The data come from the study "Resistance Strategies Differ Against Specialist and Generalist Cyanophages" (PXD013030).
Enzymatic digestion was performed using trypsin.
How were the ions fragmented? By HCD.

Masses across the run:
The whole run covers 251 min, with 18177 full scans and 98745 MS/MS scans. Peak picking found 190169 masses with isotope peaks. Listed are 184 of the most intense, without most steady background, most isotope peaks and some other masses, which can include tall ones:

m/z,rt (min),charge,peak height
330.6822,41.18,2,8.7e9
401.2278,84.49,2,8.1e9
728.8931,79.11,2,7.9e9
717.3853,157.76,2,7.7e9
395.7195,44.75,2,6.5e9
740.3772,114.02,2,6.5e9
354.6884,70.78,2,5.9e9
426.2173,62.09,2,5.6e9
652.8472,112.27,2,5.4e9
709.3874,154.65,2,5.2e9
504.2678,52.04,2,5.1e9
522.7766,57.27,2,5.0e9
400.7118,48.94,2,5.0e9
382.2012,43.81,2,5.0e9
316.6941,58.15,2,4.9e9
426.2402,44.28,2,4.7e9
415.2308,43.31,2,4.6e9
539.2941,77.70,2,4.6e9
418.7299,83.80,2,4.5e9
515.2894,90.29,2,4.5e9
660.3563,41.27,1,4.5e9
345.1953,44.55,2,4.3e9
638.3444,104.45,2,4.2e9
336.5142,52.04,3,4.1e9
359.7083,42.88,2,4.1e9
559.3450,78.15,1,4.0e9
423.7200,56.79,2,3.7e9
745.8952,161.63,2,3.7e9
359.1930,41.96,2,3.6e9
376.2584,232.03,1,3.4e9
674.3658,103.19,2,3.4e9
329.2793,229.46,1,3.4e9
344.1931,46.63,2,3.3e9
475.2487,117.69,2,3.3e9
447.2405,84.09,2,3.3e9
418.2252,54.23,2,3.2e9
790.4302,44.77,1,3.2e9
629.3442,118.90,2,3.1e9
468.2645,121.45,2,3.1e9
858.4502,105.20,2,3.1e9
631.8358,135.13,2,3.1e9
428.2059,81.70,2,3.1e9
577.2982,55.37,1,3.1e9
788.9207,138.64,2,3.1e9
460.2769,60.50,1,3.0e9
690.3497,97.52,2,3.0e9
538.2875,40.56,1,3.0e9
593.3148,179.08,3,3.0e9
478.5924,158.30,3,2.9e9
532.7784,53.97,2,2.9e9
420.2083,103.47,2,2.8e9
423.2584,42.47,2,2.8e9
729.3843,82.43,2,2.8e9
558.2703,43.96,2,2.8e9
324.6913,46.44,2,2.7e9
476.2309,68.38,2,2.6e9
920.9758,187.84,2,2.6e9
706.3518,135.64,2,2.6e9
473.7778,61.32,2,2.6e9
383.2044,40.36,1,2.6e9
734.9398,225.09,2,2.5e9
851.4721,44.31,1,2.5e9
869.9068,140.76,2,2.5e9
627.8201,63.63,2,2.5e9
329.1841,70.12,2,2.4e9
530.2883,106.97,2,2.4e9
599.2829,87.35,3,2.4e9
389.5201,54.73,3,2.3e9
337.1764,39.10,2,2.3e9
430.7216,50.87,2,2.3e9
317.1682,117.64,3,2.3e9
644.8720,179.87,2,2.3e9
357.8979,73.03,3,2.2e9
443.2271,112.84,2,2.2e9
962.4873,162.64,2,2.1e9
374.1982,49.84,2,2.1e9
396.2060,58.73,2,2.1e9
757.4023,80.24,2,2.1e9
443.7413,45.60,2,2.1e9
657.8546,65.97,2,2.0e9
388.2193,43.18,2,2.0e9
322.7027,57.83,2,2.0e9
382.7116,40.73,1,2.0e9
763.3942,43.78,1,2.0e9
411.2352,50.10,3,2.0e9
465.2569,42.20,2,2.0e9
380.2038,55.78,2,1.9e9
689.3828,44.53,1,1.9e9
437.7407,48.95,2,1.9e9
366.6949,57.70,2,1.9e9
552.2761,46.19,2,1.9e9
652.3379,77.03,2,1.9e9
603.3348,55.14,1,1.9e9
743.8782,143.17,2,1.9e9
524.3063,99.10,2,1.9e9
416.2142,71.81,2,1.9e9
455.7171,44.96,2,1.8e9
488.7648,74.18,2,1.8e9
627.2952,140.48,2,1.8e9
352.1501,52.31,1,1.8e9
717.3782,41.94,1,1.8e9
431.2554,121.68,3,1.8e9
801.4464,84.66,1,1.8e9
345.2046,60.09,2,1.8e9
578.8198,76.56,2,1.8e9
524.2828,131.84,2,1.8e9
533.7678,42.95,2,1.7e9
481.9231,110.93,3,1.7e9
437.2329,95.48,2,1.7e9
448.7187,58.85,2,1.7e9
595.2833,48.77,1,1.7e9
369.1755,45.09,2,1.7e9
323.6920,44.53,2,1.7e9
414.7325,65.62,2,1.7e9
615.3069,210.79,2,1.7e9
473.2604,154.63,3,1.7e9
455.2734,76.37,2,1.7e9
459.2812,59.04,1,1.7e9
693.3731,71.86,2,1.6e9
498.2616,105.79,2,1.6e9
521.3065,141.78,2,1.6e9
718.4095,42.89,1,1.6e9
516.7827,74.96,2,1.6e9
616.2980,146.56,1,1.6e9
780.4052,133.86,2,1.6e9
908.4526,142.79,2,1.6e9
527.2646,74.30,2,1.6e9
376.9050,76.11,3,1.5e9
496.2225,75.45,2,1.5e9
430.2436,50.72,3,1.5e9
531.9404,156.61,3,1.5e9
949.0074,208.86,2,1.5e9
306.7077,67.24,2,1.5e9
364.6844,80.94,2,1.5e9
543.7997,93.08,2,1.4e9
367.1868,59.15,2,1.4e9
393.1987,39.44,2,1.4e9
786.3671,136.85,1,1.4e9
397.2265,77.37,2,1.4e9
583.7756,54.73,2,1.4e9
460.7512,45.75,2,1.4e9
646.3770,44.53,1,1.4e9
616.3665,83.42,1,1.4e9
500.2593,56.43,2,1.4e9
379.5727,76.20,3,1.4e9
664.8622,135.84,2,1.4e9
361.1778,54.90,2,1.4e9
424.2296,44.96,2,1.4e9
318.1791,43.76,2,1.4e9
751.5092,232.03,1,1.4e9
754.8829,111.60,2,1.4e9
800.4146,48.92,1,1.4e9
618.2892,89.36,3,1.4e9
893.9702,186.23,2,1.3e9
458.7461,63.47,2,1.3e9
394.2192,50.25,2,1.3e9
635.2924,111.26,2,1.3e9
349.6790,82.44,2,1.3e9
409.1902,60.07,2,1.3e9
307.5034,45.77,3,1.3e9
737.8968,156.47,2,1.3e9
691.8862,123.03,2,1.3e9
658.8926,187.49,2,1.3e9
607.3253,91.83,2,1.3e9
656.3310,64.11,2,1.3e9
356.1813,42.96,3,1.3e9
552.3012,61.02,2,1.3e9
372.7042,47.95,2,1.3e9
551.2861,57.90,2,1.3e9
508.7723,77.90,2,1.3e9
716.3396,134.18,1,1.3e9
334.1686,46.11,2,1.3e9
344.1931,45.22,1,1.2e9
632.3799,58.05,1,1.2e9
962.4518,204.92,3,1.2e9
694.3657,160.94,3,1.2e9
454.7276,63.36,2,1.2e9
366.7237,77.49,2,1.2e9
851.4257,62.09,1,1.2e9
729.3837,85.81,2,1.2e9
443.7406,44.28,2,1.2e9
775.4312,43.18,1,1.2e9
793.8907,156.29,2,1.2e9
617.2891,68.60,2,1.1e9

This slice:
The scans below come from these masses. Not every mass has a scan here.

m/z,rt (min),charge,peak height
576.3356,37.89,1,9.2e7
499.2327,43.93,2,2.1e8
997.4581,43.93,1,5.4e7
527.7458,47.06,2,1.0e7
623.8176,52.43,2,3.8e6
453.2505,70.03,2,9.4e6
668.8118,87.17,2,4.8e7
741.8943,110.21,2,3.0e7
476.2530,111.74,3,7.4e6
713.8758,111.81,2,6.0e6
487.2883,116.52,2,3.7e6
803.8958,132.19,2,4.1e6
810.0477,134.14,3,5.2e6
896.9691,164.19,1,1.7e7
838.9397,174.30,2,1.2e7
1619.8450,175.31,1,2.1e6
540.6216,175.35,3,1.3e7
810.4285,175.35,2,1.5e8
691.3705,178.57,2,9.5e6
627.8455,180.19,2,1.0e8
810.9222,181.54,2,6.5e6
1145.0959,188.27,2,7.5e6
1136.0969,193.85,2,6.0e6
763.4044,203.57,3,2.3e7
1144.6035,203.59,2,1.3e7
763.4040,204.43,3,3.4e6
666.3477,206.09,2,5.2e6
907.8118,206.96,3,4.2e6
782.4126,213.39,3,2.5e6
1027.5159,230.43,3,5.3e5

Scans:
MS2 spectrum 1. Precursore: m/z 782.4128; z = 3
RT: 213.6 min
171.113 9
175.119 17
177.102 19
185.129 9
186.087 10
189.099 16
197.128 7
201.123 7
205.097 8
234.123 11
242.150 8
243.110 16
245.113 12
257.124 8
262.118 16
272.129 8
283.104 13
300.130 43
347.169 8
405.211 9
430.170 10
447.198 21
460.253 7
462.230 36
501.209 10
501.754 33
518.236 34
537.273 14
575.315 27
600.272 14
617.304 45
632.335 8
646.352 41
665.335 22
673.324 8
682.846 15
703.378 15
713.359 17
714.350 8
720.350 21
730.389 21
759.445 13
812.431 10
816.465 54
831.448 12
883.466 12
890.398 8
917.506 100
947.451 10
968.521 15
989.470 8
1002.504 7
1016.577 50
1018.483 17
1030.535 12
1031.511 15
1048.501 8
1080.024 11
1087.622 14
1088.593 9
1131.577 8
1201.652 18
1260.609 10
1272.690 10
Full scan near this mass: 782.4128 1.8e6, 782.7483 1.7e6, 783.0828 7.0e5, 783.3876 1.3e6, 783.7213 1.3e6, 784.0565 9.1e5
Putative peptide: (+57.02)-NQFAVLTNGAANAVTGIALGGSNK (30%); alternatively other (70%)
Identified fragments: AV internal = 171.11, IA internal = 185.13, AN internal = 186.09, VT internal = 201.12, GIA internal = 242.15, NGA internal = 243.11, AAN internal = 257.12, b2-NH3 = 283.10, b2 = 300.13, QFA internal = 347.17, y4 = 405.21, b3-NH3 = 430.17, b3 = 447.20, y5 = 462.23, b4-NH3 = 501.21, b4 = 518.24, y6 = 575.32, b5-NH3 = 600.27, b5 = 617.30, y7 = 646.35, b6-NH3 = 713.36, b6 = 730.39, y8 = 759.45, y9 = 816.47, b7 = 831.45, y10 = 917.51, b9 = 1002.50, y11 = 1016.58, y12 = 1087.62, y13 = 1201.65, y14 = 1272.69

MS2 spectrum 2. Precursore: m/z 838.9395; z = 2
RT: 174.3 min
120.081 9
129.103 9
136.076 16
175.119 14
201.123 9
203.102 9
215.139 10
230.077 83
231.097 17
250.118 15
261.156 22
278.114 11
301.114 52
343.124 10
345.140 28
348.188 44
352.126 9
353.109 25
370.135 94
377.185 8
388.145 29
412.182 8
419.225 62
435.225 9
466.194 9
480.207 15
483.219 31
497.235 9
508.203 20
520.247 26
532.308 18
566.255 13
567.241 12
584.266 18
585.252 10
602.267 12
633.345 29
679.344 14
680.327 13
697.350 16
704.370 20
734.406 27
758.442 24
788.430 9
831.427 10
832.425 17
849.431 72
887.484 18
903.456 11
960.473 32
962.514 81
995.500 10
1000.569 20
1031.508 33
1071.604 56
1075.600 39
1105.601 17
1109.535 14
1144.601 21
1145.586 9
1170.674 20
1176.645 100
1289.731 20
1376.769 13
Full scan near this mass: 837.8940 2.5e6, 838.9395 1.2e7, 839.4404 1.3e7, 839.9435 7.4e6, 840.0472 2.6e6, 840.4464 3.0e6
Putative peptide: unassigned

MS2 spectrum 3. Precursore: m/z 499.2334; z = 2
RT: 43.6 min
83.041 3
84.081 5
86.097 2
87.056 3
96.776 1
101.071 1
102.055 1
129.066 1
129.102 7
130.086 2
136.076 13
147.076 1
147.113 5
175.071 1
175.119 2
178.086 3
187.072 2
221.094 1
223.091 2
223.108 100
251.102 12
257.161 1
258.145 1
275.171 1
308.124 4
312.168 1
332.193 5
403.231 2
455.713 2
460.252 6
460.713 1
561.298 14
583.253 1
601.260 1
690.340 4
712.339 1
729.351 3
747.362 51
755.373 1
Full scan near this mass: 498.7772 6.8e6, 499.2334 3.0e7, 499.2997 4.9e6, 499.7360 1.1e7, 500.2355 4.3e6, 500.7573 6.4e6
Putative peptide: SYGETGAGQK (99%)
Identified fragments: Imm-K-NH3 = 84.08, Imm-Q = 101.07, Imm-E = 102.06, GA internal = 129.07, y1-H2O = 129.10, y1-NH3 = 130.09, Imm-Y = 136.08, y1 = 147.11, GE internal = 187.07, YG internal = 221.09, a2 = 223.11, b2 = 251.10, y2-H2O = 257.16, y2-NH3 = 258.15, y2 = 275.17, b3 = 308.12, y3 = 332.19, y4 = 403.23, y9²⁺ = 455.71, y5 = 460.25, y6 = 561.30, y7 = 690.34, y8-H2O = 729.35, y8 = 747.36

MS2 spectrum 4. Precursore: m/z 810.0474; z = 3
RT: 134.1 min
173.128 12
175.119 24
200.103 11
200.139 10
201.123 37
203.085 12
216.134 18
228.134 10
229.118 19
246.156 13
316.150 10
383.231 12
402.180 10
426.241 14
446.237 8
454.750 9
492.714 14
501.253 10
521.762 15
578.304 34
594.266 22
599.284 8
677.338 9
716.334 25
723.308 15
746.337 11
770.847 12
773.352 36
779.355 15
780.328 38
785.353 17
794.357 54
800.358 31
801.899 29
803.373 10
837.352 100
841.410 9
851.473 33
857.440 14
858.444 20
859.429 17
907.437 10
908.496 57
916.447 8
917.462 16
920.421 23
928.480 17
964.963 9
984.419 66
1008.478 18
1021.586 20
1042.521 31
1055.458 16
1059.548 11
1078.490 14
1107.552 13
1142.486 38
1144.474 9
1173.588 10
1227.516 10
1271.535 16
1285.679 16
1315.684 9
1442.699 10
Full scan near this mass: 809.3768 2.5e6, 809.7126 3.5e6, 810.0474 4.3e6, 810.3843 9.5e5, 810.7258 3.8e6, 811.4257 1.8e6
Putative peptide: DLSKPSTQANLESAFGGESM(+15.99)ANR as its M+2 isotope (99%)
Identified fragments: y1 = 175.12, QA internal = 200.10, NL-CO internal = 200.14, a2 = 201.12, SK internal = 216.13, NL internal = 228.13, b2 = 229.12, b3 = 316.15, y9²⁺ = 492.71, b10²⁺ = 521.76, b11²⁺ = 578.30, y5 = 594.27, b13-H2O²⁺ = 677.34, y7-CH4SO = 716.33, y6 = 723.31, y8-CH4SO = 773.35, y7 = 780.33, y15²⁺ = 785.35, precursor-H2O³⁺ = 803.37, y8 = 837.35, b8 = 857.44, b8+i = 858.44, y9-CH4SO = 920.42, b9 = 928.48, y9 = 984.42, b10 = 1042.52, y10 = 1055.46, y11-CH4SO = 1078.49, y11 = 1142.49, y12 = 1271.54, b14 = 1442.70

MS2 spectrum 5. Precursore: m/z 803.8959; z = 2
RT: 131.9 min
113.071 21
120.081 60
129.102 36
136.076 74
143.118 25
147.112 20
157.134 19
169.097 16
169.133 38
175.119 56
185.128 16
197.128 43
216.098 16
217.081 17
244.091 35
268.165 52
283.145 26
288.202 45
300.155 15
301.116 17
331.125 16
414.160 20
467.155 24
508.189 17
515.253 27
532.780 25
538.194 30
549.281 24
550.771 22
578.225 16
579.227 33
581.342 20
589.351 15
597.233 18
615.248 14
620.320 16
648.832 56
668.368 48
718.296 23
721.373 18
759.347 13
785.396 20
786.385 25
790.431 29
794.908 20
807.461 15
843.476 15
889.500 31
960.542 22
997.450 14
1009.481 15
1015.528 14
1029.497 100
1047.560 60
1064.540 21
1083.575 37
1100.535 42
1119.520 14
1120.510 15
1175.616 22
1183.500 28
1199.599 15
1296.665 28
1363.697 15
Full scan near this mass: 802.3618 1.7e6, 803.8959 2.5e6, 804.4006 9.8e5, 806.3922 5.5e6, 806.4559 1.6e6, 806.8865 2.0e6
Putative peptide: (+57.02)-ADSTSQAVAELSGVSK (35%); alternatively other (65%)
Identified fragments: y1-H2O = 129.10, y1 = 147.11, a2 = 216.10, b2 = 244.09, b3 = 331.13, b4-H2O = 414.16, b7 = 718.30, y8 = 790.43, precursor-H2O²⁺ = 794.91, y9 = 889.50, y10 = 960.54, y12 = 1175.62, y14 = 1363.70

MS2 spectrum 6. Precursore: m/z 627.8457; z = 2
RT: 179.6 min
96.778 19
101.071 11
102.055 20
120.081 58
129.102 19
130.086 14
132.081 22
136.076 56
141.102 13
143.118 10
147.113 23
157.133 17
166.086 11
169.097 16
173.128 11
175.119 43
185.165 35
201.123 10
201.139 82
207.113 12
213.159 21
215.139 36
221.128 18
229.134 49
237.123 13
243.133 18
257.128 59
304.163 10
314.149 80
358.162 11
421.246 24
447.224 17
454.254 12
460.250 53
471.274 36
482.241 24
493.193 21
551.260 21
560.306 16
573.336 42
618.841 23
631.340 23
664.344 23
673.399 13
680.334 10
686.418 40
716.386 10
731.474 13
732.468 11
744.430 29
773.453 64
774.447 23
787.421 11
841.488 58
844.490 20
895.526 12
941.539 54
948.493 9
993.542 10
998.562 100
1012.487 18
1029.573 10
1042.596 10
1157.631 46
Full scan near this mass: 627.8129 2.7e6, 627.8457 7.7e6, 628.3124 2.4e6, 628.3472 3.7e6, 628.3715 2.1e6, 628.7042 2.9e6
Putative peptide: no peptide assigned

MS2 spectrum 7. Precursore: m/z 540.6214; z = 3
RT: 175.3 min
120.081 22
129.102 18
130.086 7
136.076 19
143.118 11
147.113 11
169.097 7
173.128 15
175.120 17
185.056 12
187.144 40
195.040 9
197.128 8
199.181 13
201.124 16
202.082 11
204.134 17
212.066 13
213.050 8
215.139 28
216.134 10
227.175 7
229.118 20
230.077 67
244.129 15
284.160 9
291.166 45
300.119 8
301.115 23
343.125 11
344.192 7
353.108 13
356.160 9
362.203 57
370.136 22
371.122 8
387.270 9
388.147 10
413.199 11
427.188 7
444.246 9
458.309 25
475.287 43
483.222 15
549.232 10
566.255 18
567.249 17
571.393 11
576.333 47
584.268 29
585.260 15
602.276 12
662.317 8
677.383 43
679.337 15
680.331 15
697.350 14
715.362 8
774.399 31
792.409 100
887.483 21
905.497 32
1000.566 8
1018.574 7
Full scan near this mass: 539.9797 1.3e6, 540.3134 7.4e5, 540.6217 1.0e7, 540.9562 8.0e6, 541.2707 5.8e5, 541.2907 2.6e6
Putative peptide: DNASITLLDTTIASGK (99%)
Identified fragments: y1-H2O = 129.10, y1-NH3 = 130.09, y1 = 147.11, SI-CO internal = 173.13, IT-CO internal = 187.14, IT-H2O internal = 197.13, LL-CO internal = 199.18, SI internal = 201.12, a2 = 202.08, y2 = 204.13, b2-H2O = 212.07, b2-NH3 = 213.05, IT internal = 215.14, LL internal = 227.18, LD internal = 229.12, b2 = 230.08, y3 = 291.17, b3 = 301.12, y4-H2O = 344.19, y4 = 362.20, b4-H2O = 370.14, b4-NH3 = 371.12, b4 = 388.15, y9-H2O²⁺ = 444.25, y5 = 475.29, b5-H2O = 483.22, y6 = 576.33, b6-H2O = 584.27, b6 = 602.28, y7 = 677.38, b7-H2O = 697.35, b7 = 715.36, y8-H2O = 774.40, y8 = 792.41, y9-H2O = 887.48, y9 = 905.50, y10-H2O = 1000.57, y10 = 1018.57

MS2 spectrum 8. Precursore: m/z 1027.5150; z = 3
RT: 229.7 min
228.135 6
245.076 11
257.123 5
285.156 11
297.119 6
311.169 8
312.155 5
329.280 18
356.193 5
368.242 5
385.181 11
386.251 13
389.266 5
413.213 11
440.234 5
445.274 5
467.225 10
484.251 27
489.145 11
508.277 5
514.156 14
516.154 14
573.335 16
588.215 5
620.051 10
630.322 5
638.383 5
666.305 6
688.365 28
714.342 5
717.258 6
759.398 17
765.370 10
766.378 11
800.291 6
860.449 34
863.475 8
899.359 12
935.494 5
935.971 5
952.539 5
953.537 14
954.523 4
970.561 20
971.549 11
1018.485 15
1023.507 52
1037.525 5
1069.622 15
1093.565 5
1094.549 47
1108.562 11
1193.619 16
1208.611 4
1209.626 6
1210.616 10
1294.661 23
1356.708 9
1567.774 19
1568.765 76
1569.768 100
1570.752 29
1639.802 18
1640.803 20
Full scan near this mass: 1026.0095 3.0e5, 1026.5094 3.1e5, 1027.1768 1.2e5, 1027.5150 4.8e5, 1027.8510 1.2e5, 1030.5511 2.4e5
Putative peptide: QVTLTLTNVVEDEDEVTVAYTAN(+0.98)GANALK as its M+1 isotope (90%)
Identified fragments: b2 = 228.14, ANA internal = 257.12, b3-H2O = 311.17, b3-NH3 = 312.16, y4 = 445.27, EDED internal = 489.15, y6 = 573.34, b6-H2O = 638.38, y7 = 688.37, y8 = 759.40, y9 = 860.45, b9-H2O = 952.54, b9-NH3 = 953.54, b9 = 970.56, y10 = 1023.51, b10 = 1069.62, y11 = 1094.55, y12 = 1193.62, y13 = 1294.66

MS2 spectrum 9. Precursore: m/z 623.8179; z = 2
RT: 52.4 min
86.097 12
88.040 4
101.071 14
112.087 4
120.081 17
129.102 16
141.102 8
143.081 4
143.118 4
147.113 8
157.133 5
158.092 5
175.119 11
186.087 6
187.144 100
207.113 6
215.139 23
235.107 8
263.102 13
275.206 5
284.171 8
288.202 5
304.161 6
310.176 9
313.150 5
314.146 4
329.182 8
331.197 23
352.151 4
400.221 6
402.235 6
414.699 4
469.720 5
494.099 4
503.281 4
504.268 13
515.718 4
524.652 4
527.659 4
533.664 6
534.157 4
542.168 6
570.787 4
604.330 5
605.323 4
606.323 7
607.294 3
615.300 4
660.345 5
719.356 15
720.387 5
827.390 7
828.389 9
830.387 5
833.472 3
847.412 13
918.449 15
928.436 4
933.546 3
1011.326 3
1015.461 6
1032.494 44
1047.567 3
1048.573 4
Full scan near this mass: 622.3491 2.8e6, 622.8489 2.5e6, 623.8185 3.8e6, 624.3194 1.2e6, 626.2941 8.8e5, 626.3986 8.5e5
Putative peptide: TINAQDTTAPSK (99%)
Identified fragments: Imm-L/I = 86.10, Imm-D = 88.04, Imm-Q = 101.07, y1-H2O = 129.10, y1 = 147.11, NA-CO internal = 158.09, NA internal = 186.09, a2 = 187.14, b2 = 215.14, NAQ internal = 314.15, b3 = 329.18, y3 = 331.20, b4 = 400.22, y4 = 402.24, y5 = 503.28, y6 = 604.33, precursor-NH3²⁺ = 615.30, y7 = 719.36, b8-H2O = 827.39, y8-NH3 = 830.39, y8 = 847.41, y9 = 918.45, y10-NH3 = 1015.46, y10 = 1032.49

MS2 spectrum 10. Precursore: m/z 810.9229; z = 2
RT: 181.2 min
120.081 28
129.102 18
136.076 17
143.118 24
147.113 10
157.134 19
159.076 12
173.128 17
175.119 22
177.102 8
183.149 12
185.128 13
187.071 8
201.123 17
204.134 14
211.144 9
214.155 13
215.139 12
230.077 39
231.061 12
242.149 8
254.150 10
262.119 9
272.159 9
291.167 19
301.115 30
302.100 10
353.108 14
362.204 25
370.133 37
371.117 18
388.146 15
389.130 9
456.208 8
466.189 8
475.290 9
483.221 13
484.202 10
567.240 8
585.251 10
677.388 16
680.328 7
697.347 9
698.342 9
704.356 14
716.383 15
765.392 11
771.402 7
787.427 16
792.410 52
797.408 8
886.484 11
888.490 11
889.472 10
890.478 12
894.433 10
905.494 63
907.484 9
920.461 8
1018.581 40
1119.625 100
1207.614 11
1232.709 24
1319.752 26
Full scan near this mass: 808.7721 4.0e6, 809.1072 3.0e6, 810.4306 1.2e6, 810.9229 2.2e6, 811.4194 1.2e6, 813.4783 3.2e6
Putative peptide: DNASITLLDTTIASGK as its M+1 isotope (80%); alternatively DN(+0.98)ASITLLDTTIASGK (5%)
Identified fragments (best match): y1-H2O = 129.10, y1 = 147.11, IA-CO internal = 157.13, AS internal = 159.08, SI-CO internal = 173.13, IA internal = 185.13, SI internal = 201.12, y2 = 204.13, IT internal = 215.14, b2 = 230.08, ASI-H2O internal = 254.15, ASI internal = 272.16, y3 = 291.17, b3 = 301.12, y4 = 362.20, b4-H2O = 370.13, b4-NH3 = 371.12, b4 = 388.15, y5 = 475.29, b5-H2O = 483.22, b5-NH3 = 484.20, b6-NH3 = 585.25, y7 = 677.39, b7-H2O = 697.35, b7-NH3 = 698.34, y8 = 792.41, y9 = 905.49, y10 = 1018.58, y11 = 1119.63, y12 = 1232.71, y13 = 1319.75

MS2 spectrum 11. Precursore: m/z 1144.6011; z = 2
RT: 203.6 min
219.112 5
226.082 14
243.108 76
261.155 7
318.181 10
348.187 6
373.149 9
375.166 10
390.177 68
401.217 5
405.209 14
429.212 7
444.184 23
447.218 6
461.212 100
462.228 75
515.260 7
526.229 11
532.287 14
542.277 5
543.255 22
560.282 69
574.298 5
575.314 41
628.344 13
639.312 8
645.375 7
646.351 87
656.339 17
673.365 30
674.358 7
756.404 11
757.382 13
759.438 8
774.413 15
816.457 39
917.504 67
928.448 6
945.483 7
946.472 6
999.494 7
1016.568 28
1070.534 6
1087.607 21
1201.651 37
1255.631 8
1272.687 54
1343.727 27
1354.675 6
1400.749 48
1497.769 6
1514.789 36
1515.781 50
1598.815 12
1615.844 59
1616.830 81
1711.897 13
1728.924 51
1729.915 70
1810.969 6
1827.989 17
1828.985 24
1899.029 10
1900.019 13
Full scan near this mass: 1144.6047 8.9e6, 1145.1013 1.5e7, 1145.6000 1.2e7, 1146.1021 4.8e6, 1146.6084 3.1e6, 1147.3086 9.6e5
Putative peptide: NQFAVLTNGAANAVTGIALGGSNK (99%)
Identified fragments: FA internal = 219.11, b2-NH3 = 226.08, b2 = 243.11, y2 = 261.16, FAV internal = 318.18, y3 = 348.19, b3-NH3 = 373.15, b3 = 390.18, y4 = 405.21, b4-NH3 = 444.18, b4 = 461.21, y5 = 462.23, a5 = 532.29, b5-H2O = 542.28, b5-NH3 = 543.26, b5 = 560.28, y6 = 575.31, y7-H2O = 628.34, a6 = 645.38, y7 = 646.35, b6-NH3 = 656.34, b6 = 673.37, b7-H2O = 756.40, b7-NH3 = 757.38, y8 = 759.44, b7 = 774.41, y9 = 816.46, y10 = 917.50, b9-NH3 = 928.45, b9 = 945.48, b10-NH3 = 999.49, y11 = 1016.57, b11-NH3 = 1070.53, y12 = 1087.61, y13 = 1201.65, y14 = 1272.69, y15 = 1343.73, b14-NH3 = 1354.68, y16 = 1400.75, y17-NH3 = 1497.77, y17 = 1514.79, y17+i = 1515.78, y18-NH3 = 1598.82, y18 = 1615.84, y19-NH3 = 1711.90, y19 = 1728.92, y19+i = 1729.92, y20-NH3 = 1810.97, y20 = 1827.99, y20+i = 1828.99, y21 = 1899.03, y21+i = 1900.02

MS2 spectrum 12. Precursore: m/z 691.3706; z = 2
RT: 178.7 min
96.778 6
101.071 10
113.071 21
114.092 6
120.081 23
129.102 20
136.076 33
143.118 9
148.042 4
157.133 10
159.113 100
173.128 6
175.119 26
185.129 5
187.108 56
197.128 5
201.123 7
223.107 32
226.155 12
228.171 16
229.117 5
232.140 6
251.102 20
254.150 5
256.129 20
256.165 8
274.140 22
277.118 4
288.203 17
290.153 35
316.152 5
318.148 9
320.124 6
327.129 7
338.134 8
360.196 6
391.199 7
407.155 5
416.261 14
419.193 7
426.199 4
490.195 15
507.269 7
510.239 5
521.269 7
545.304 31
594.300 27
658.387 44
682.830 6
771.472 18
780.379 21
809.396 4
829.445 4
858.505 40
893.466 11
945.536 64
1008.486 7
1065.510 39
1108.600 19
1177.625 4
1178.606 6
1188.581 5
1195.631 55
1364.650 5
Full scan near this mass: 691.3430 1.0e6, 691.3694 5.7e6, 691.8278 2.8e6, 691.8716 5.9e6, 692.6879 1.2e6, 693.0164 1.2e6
Putative peptide: SVSYSSLLEQIR (99%)
Identified fragments: Imm-Q = 101.07, Imm-Y = 136.08, a2 = 159.11, SL-CO internal = 173.13, y1 = 175.12, b2 = 187.11, SL internal = 201.12, SY-CO internal = 223.11, SY internal = 251.10, b3-H2O = 256.13, b3 = 274.14, y2 = 288.20, SYS-H2O internal = 320.12, SYS internal = 338.13, y3 = 416.26, b4-H2O = 419.19, y4 = 545.30, y5 = 658.39, y6 = 771.47, y7 = 858.51, y8 = 945.54, y9 = 1108.60, y10-H2O = 1177.63, y10-NH3 = 1178.61, y10 = 1195.63

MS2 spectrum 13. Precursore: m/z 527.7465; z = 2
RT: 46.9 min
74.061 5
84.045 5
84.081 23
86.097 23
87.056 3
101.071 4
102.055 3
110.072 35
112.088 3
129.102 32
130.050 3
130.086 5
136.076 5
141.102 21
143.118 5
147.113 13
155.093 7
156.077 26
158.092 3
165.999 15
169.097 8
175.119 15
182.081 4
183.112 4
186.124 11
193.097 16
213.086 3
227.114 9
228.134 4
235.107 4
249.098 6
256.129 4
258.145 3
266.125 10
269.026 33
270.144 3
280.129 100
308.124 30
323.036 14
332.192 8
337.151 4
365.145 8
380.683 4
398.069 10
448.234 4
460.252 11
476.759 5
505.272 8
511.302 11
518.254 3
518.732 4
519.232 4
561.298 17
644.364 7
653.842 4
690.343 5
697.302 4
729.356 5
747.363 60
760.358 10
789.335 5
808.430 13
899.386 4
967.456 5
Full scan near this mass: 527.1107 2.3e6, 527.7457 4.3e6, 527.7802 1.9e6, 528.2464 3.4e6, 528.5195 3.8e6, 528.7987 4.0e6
Putative peptide: (+57.02)-SYGETGAGQK (40%); alternatively other (60%)
Identified fragments: Imm-T = 74.06, Imm-E-H2O = 84.05, Imm-K-NH3 = 84.08, Imm-Q = 101.07, Imm-E = 102.06, y1-H2O = 129.10, y1-NH3 = 130.09, Imm-Y = 136.08, y1 = 147.11, y2-NH3 = 258.15, a2 = 280.13, b2 = 308.12, y3 = 332.19, a3 = 337.15, b3 = 365.15, y5 = 460.25, precursor-NH3²⁺ = 519.23, y6 = 561.30, y7 = 690.34, y8-H2O = 729.36, y8 = 747.36

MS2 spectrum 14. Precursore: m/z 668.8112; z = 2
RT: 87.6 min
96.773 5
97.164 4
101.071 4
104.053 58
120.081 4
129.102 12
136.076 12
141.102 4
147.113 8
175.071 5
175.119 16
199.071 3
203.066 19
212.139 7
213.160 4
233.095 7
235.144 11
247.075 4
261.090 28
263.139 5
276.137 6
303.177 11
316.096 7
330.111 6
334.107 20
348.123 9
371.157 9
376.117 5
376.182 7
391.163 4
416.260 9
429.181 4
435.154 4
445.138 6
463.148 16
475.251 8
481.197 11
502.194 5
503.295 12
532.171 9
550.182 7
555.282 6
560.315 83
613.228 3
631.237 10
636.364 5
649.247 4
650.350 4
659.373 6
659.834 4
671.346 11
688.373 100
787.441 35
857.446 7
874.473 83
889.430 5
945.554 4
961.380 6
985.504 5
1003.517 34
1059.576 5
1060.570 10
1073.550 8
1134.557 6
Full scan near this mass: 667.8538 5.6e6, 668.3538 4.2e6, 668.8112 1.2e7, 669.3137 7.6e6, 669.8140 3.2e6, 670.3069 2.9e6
Putative peptide: SDMESVQGSIQR (99%)
Identified fragments: Imm-Q = 101.07, Imm-M = 104.05, a2 = 175.07, y1 = 175.12, b2 = 203.07, ME-CO internal = 233.10, DM internal = 247.08, ME internal = 261.09, y2 = 303.18, b3-H2O = 316.10, MES-H2O internal = 330.11, b3 = 334.11, MES internal = 348.12, DME internal = 376.12, y3 = 416.26, a4 = 435.15, b4-H2O = 445.14, b4 = 463.15, y4 = 503.30, b5-H2O = 532.17, b5 = 550.18, y5 = 560.32, b6-H2O = 631.24, b6 = 649.25, y6-NH3 = 671.35, y6 = 688.37, y7 = 787.44, y8-NH3 = 857.45, y8 = 874.47, y9-H2O = 985.50, y9 = 1003.52, y10 = 1134.56

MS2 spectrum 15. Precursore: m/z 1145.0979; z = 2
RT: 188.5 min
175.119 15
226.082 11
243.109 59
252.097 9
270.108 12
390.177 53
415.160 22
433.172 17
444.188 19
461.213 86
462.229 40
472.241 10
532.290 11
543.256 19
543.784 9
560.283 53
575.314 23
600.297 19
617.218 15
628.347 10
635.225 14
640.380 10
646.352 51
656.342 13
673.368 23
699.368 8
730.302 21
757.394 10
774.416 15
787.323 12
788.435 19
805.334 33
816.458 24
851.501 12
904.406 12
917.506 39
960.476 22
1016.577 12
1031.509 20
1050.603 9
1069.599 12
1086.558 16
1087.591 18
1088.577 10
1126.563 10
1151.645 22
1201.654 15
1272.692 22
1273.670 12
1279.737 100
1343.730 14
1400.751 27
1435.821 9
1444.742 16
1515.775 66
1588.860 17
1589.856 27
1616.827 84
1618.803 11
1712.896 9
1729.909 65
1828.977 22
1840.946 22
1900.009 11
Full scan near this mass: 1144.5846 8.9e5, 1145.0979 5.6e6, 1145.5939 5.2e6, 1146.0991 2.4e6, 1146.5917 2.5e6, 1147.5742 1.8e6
Relative to scan 11, this peptide measures about 0.99 Da heavier. The peaks in common include scan 11's y7, y9, y10, y11, y13, y14, y15 and y16. Moved by the same mass: that scan's y17 to 1515.78, y18 to 1616.83, y19 to 1729.91, y20 to 1828.98, y21 to 1900.01.
Putative peptide: NQFAVLTN(+0.98)GAANAVTGIALGGSNK (99%)
Identified fragments: b2-NH3 = 226.08, b2 = 243.11, b3 = 390.18, b4-NH3 = 444.19, b4 = 461.21, y5 = 462.23, a5 = 532.29, b5-NH3 = 543.26, b5 = 560.28, y6 = 575.31, y7-H2O = 628.35, y7 = 646.35, b6-NH3 = 656.34, b6 = 673.37, b7-NH3 = 757.39, b7 = 774.42, y9 = 816.46, y10 = 917.51, y11 = 1016.58, y12-H2O = 1069.60, y13 = 1201.65, y14 = 1272.69, y15 = 1343.73, y16 = 1400.75, y17 = 1515.78, y18 = 1616.83, y19-NH3 = 1712.90, y19 = 1729.91, y20 = 1828.98, y21 = 1900.01

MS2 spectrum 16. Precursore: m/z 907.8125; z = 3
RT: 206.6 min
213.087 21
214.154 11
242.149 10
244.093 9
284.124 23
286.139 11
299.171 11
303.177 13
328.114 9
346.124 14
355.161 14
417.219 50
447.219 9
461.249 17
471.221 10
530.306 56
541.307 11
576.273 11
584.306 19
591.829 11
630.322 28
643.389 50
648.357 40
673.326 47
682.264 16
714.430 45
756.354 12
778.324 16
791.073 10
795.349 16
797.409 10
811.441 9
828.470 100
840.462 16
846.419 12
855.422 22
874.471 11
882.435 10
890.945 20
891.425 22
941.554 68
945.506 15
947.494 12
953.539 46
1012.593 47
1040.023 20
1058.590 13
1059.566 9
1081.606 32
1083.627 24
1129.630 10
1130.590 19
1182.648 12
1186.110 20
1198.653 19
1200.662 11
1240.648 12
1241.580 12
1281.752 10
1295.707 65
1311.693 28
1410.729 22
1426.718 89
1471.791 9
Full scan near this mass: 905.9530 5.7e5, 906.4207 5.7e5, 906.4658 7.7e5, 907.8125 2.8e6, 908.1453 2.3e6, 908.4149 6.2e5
Putative peptide: ADSTVRPLLQTEDPDAALNALLNQR (99%)
Identified fragments: DP internal = 213.09, LQ-CO internal = 214.15, LQ internal = 242.15, PDA internal = 284.12, ALN internal = 299.17, y2 = 303.18, DPD internal = 328.11, TED internal = 346.12, PDAA internal = 355.16, y3 = 417.22, y4 = 530.31, b10²⁺ = 541.31, b11²⁺ = 591.83, b6 = 630.32, y5 = 643.39, y12²⁺ = 648.36, y6 = 714.43, y7-NH3 = 811.44, y7 = 828.47, b8 = 840.46, b16-H2O²⁺ = 846.42, b16²⁺ = 855.42, b17-NH3²⁺ = 882.44, b17²⁺ = 890.95, y8 = 941.55, b9 = 953.54, y9 = 1012.59, b20²⁺ = 1040.02, b10 = 1081.61, y10 = 1083.63, b11 = 1182.65, y11 = 1198.65, y12 = 1295.71, b12 = 1311.69, y13 = 1410.73, b13 = 1426.72

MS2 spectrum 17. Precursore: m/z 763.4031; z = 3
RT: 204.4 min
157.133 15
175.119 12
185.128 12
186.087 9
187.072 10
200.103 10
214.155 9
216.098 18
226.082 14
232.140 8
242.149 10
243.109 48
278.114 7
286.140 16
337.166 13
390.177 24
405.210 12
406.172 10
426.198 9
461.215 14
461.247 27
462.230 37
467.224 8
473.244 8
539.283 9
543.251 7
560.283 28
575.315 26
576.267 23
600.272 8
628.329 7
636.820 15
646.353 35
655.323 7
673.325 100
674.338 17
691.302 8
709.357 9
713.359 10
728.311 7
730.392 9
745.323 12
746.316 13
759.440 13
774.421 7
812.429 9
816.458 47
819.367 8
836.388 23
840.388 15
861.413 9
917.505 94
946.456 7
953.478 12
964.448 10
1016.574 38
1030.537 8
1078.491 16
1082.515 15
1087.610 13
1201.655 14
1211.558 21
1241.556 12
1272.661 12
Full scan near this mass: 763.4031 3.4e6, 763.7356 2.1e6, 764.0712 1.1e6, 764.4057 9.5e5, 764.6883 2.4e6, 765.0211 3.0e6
Same neutral mass as scan 11, in a different charge state. The peaks in common include that scan's y6, y7, y8, y9, y10, y11, y12 and y13.
Putative peptide: NQFAVLTNGAANAVTGIALGGSNK (99%)
Identified fragments: IA-CO internal = 157.13, IA internal = 185.13, AN internal = 186.09, GAA internal = 200.10, TN internal = 216.10, b2-NH3 = 226.08, GIA internal = 242.15, b2 = 243.11, b3 = 390.18, y4 = 405.21, b4 = 461.22, y5 = 462.23, b5-NH3 = 543.25, b5 = 560.28, y6 = 575.32, y7 = 646.35, y8 = 759.44, b7 = 774.42, y9 = 816.46, y10 = 917.51, y11 = 1016.57, y12 = 1087.61, y13 = 1201.66

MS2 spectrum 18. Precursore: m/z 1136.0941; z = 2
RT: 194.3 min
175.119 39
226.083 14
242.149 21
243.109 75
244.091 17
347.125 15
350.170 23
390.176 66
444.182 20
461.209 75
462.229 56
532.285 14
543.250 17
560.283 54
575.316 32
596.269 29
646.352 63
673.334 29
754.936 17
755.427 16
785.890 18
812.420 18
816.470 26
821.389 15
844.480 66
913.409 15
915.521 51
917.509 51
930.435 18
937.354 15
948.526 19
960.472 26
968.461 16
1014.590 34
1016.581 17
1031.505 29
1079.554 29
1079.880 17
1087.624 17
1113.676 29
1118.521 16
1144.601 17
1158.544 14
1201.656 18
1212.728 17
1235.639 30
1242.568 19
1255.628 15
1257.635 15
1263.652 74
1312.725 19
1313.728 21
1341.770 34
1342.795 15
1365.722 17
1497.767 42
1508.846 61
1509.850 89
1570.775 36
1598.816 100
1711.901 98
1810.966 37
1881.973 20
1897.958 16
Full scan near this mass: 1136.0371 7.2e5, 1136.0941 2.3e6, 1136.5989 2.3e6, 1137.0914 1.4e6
Relative to scan 17, the neutral mass is about 17.01 Da lighter. Shared peaks include scan 17's y5, y6, y7, y9, y10, y11, y12 and y13.
Putative peptide: NQFAVLTN(-17.03)GAANAVTGIALGGSNK (65%); alternatively other (35%)
Identified fragments: b2-NH3 = 226.08, GIA internal = 242.15, b2 = 243.11, b3 = 390.18, b4-NH3 = 444.18, b4 = 461.21, y5 = 462.23, a5 = 532.29, b5-NH3 = 543.25, b5 = 560.28, y6 = 575.32, y7 = 646.35, y9 = 816.47, y10 = 917.51, y11 = 1016.58, y12 = 1087.62, y13 = 1201.66, b13 = 1255.63, y17 = 1497.77, y18 = 1598.82, y19 = 1711.90, y20 = 1810.97

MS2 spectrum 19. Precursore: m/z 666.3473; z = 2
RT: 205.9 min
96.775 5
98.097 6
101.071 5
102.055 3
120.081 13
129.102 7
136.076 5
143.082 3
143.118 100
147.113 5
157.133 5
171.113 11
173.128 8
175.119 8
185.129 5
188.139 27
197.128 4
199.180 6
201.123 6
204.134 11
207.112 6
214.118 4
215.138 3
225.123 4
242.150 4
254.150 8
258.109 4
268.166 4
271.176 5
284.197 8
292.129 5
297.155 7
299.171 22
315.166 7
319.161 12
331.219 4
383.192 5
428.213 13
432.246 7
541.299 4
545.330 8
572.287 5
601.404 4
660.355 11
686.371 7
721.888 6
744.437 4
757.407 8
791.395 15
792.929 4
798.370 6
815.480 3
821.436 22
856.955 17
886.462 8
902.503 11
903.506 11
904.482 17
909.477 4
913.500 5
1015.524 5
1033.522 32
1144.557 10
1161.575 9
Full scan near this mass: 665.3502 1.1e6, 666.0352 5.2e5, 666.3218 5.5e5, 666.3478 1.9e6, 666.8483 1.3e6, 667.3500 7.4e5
Putative peptide: (+57.02)-LQELMDLLDGK (90%)
Identified fragments: Imm-Q = 101.07, Imm-E = 102.06, y1-H2O = 129.10, a1 = 143.12, y1 = 147.11, b1 = 171.11, y2 = 204.13, QE internal = 258.11, a2 = 271.18, b2 = 299.17, y3 = 319.16, b3 = 428.21, y4 = 432.25, b4 = 541.30, y5 = 545.33, y10-H2O²⁺ = 572.29, y6 = 660.36, y7 = 791.40, y8-H2O = 886.46, y8 = 904.48, y9 = 1033.52, y10-NH3 = 1144.56, y10 = 1161.58

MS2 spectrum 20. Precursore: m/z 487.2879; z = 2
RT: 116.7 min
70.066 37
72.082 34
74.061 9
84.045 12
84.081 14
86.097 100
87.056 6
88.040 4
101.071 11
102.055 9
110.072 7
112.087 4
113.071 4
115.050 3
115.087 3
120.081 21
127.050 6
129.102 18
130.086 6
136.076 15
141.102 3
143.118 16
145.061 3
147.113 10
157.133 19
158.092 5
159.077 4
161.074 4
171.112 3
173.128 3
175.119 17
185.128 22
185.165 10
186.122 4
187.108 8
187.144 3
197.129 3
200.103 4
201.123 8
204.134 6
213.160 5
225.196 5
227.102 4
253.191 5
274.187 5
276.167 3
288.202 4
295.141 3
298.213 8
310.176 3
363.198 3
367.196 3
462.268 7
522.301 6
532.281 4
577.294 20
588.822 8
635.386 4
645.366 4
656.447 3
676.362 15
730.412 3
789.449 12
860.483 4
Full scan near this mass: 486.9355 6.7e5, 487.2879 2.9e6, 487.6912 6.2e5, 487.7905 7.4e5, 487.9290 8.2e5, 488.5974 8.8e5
Putative peptide: LALVDVSTR (99%)
Identified fragments: Imm-V = 72.08, Imm-T = 74.06, Imm-L/I = 86.10, Imm-D = 88.04, Imm-R-NH3 = 112.09, a2 = 157.13, y1-NH3 = 158.09, y1 = 175.12, b2 = 185.13, LV-CO internal = 185.17, VS internal = 187.11, LV internal = 213.16, y2 = 276.17, b3 = 298.21, y3 = 363.20, y4 = 462.27, y5 = 577.29, y6 = 676.36, y7 = 789.45, y8 = 860.48

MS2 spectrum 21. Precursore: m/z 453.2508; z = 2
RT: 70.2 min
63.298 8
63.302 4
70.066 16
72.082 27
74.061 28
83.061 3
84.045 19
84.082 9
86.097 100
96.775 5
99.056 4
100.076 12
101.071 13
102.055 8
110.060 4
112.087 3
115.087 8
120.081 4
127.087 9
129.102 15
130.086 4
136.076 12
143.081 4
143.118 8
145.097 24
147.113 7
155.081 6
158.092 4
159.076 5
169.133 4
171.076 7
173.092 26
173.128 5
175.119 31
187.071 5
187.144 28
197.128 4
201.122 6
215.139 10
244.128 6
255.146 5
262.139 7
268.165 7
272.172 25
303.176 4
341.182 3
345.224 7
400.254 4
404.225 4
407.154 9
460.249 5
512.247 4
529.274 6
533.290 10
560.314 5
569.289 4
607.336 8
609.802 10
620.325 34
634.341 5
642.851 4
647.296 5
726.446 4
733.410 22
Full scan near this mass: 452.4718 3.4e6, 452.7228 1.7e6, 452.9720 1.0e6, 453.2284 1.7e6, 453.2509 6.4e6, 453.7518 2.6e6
Putative peptide: ATLSGTIS(+27.99)K (90%)
Identified fragments: Imm-T = 74.06, Imm-K-NH3 = 84.08, Imm-L/I = 86.10, y1-H2O = 129.10, y1-NH3 = 130.09, a2 = 145.10, y1 = 147.11, b2-H2O = 155.08, b2 = 173.09, y2-H2O = 244.13, y2 = 262.14, b3-H2O = 268.17, y5 = 533.29, y6 = 620.33, y7 = 733.41

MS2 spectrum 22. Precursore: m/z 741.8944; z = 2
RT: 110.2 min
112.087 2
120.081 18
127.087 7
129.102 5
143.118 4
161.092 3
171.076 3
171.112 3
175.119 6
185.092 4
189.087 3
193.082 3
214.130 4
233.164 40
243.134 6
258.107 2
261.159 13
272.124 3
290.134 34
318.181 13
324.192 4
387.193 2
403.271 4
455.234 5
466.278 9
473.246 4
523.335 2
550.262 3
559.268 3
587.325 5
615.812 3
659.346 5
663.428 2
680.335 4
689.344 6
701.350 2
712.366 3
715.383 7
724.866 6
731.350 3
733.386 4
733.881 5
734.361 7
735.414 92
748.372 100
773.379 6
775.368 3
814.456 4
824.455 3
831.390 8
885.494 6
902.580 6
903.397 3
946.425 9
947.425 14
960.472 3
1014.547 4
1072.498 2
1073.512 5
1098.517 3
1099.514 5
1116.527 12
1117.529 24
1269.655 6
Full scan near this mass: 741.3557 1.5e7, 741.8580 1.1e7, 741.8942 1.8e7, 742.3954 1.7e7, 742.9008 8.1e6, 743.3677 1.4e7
Putative peptide: unidentified

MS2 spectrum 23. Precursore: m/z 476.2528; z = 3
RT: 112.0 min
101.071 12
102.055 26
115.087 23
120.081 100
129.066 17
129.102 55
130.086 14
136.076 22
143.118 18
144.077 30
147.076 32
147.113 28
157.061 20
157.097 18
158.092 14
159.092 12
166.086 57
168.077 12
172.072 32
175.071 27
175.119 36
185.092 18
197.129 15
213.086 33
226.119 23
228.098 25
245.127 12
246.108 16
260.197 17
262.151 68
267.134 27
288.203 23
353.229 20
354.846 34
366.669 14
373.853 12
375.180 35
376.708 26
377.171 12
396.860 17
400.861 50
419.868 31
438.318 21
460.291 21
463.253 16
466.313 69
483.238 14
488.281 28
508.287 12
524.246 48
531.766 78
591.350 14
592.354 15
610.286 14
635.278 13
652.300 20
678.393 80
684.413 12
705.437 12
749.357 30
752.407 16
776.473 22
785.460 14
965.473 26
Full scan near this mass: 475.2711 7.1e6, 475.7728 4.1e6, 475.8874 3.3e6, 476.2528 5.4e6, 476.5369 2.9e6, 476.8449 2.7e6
Putative peptide: RPVLPDPQFN(+0.98)SR (99%)
Identified fragments: Imm-Q = 101.07, Imm-F = 120.08, y1-NH3 = 158.09, y1 = 175.12, y2-NH3 = 245.13, y2 = 262.15, b3 = 353.23, y6-NH3²⁺ = 366.67, y6²⁺ = 375.18, a4 = 438.32, b4 = 466.31, y4 = 524.25, y5-NH3 = 635.28, y5 = 652.30, b6 = 678.39, y6 = 749.36

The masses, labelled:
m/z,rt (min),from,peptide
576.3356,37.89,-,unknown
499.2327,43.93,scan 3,SYGETGAGQK
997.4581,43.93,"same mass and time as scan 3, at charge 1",SYGETGAGQK
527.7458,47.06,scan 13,(+57.02)-SYGETGAGQK (only a guess)
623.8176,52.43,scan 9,TINAQDTTAPSK
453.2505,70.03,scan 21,ATLSGTIS(+27.99)K
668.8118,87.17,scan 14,SDMESVQGSIQR
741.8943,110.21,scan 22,unknown
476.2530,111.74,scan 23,RPVLPDPQFN(+0.98)SR
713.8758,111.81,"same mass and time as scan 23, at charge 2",RPVLPDPQFN(+0.98)SR
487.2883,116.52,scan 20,LALVDVSTR
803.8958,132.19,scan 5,(+57.02)-ADSTSQAVAELSGVSK (only a guess)
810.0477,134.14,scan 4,DLSKPSTQANLESAFGGESM(+15.99)ANR as its M+2 isotope
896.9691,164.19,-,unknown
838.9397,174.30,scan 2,unknown
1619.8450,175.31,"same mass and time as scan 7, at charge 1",DNASITLLDTTIASGK
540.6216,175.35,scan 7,DNASITLLDTTIASGK
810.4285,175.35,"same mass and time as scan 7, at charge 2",DNASITLLDTTIASGK
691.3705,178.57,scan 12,SVSYSSLLEQIR
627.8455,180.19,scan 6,unknown
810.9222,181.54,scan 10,DNASITLLDTTIASGK as its M+1 isotope (uncertain)
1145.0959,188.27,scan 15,NQFAVLTN(+0.98)GAANAVTGIALGGSNK
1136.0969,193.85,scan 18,NQFAVLTN(-17.03)GAANAVTGIALGGSNK (uncertain)
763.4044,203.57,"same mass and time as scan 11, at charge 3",NQFAVLTNGAANAVTGIALGGSNK
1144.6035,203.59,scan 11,NQFAVLTNGAANAVTGIALGGSNK
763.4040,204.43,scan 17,NQFAVLTNGAANAVTGIALGGSNK
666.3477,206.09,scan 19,(+57.02)-LQELMDLLDGK
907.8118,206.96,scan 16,ADSTVRPLLQTEDPDAALNALLNQR
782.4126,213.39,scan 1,(+57.02)-NQFAVLTNGAANAVTGIALGGSNK (only a guess)
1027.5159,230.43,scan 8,QVTLTLTNVVEDEDEVTVAYTAN(+0.98)GANALK as its M+1 isotope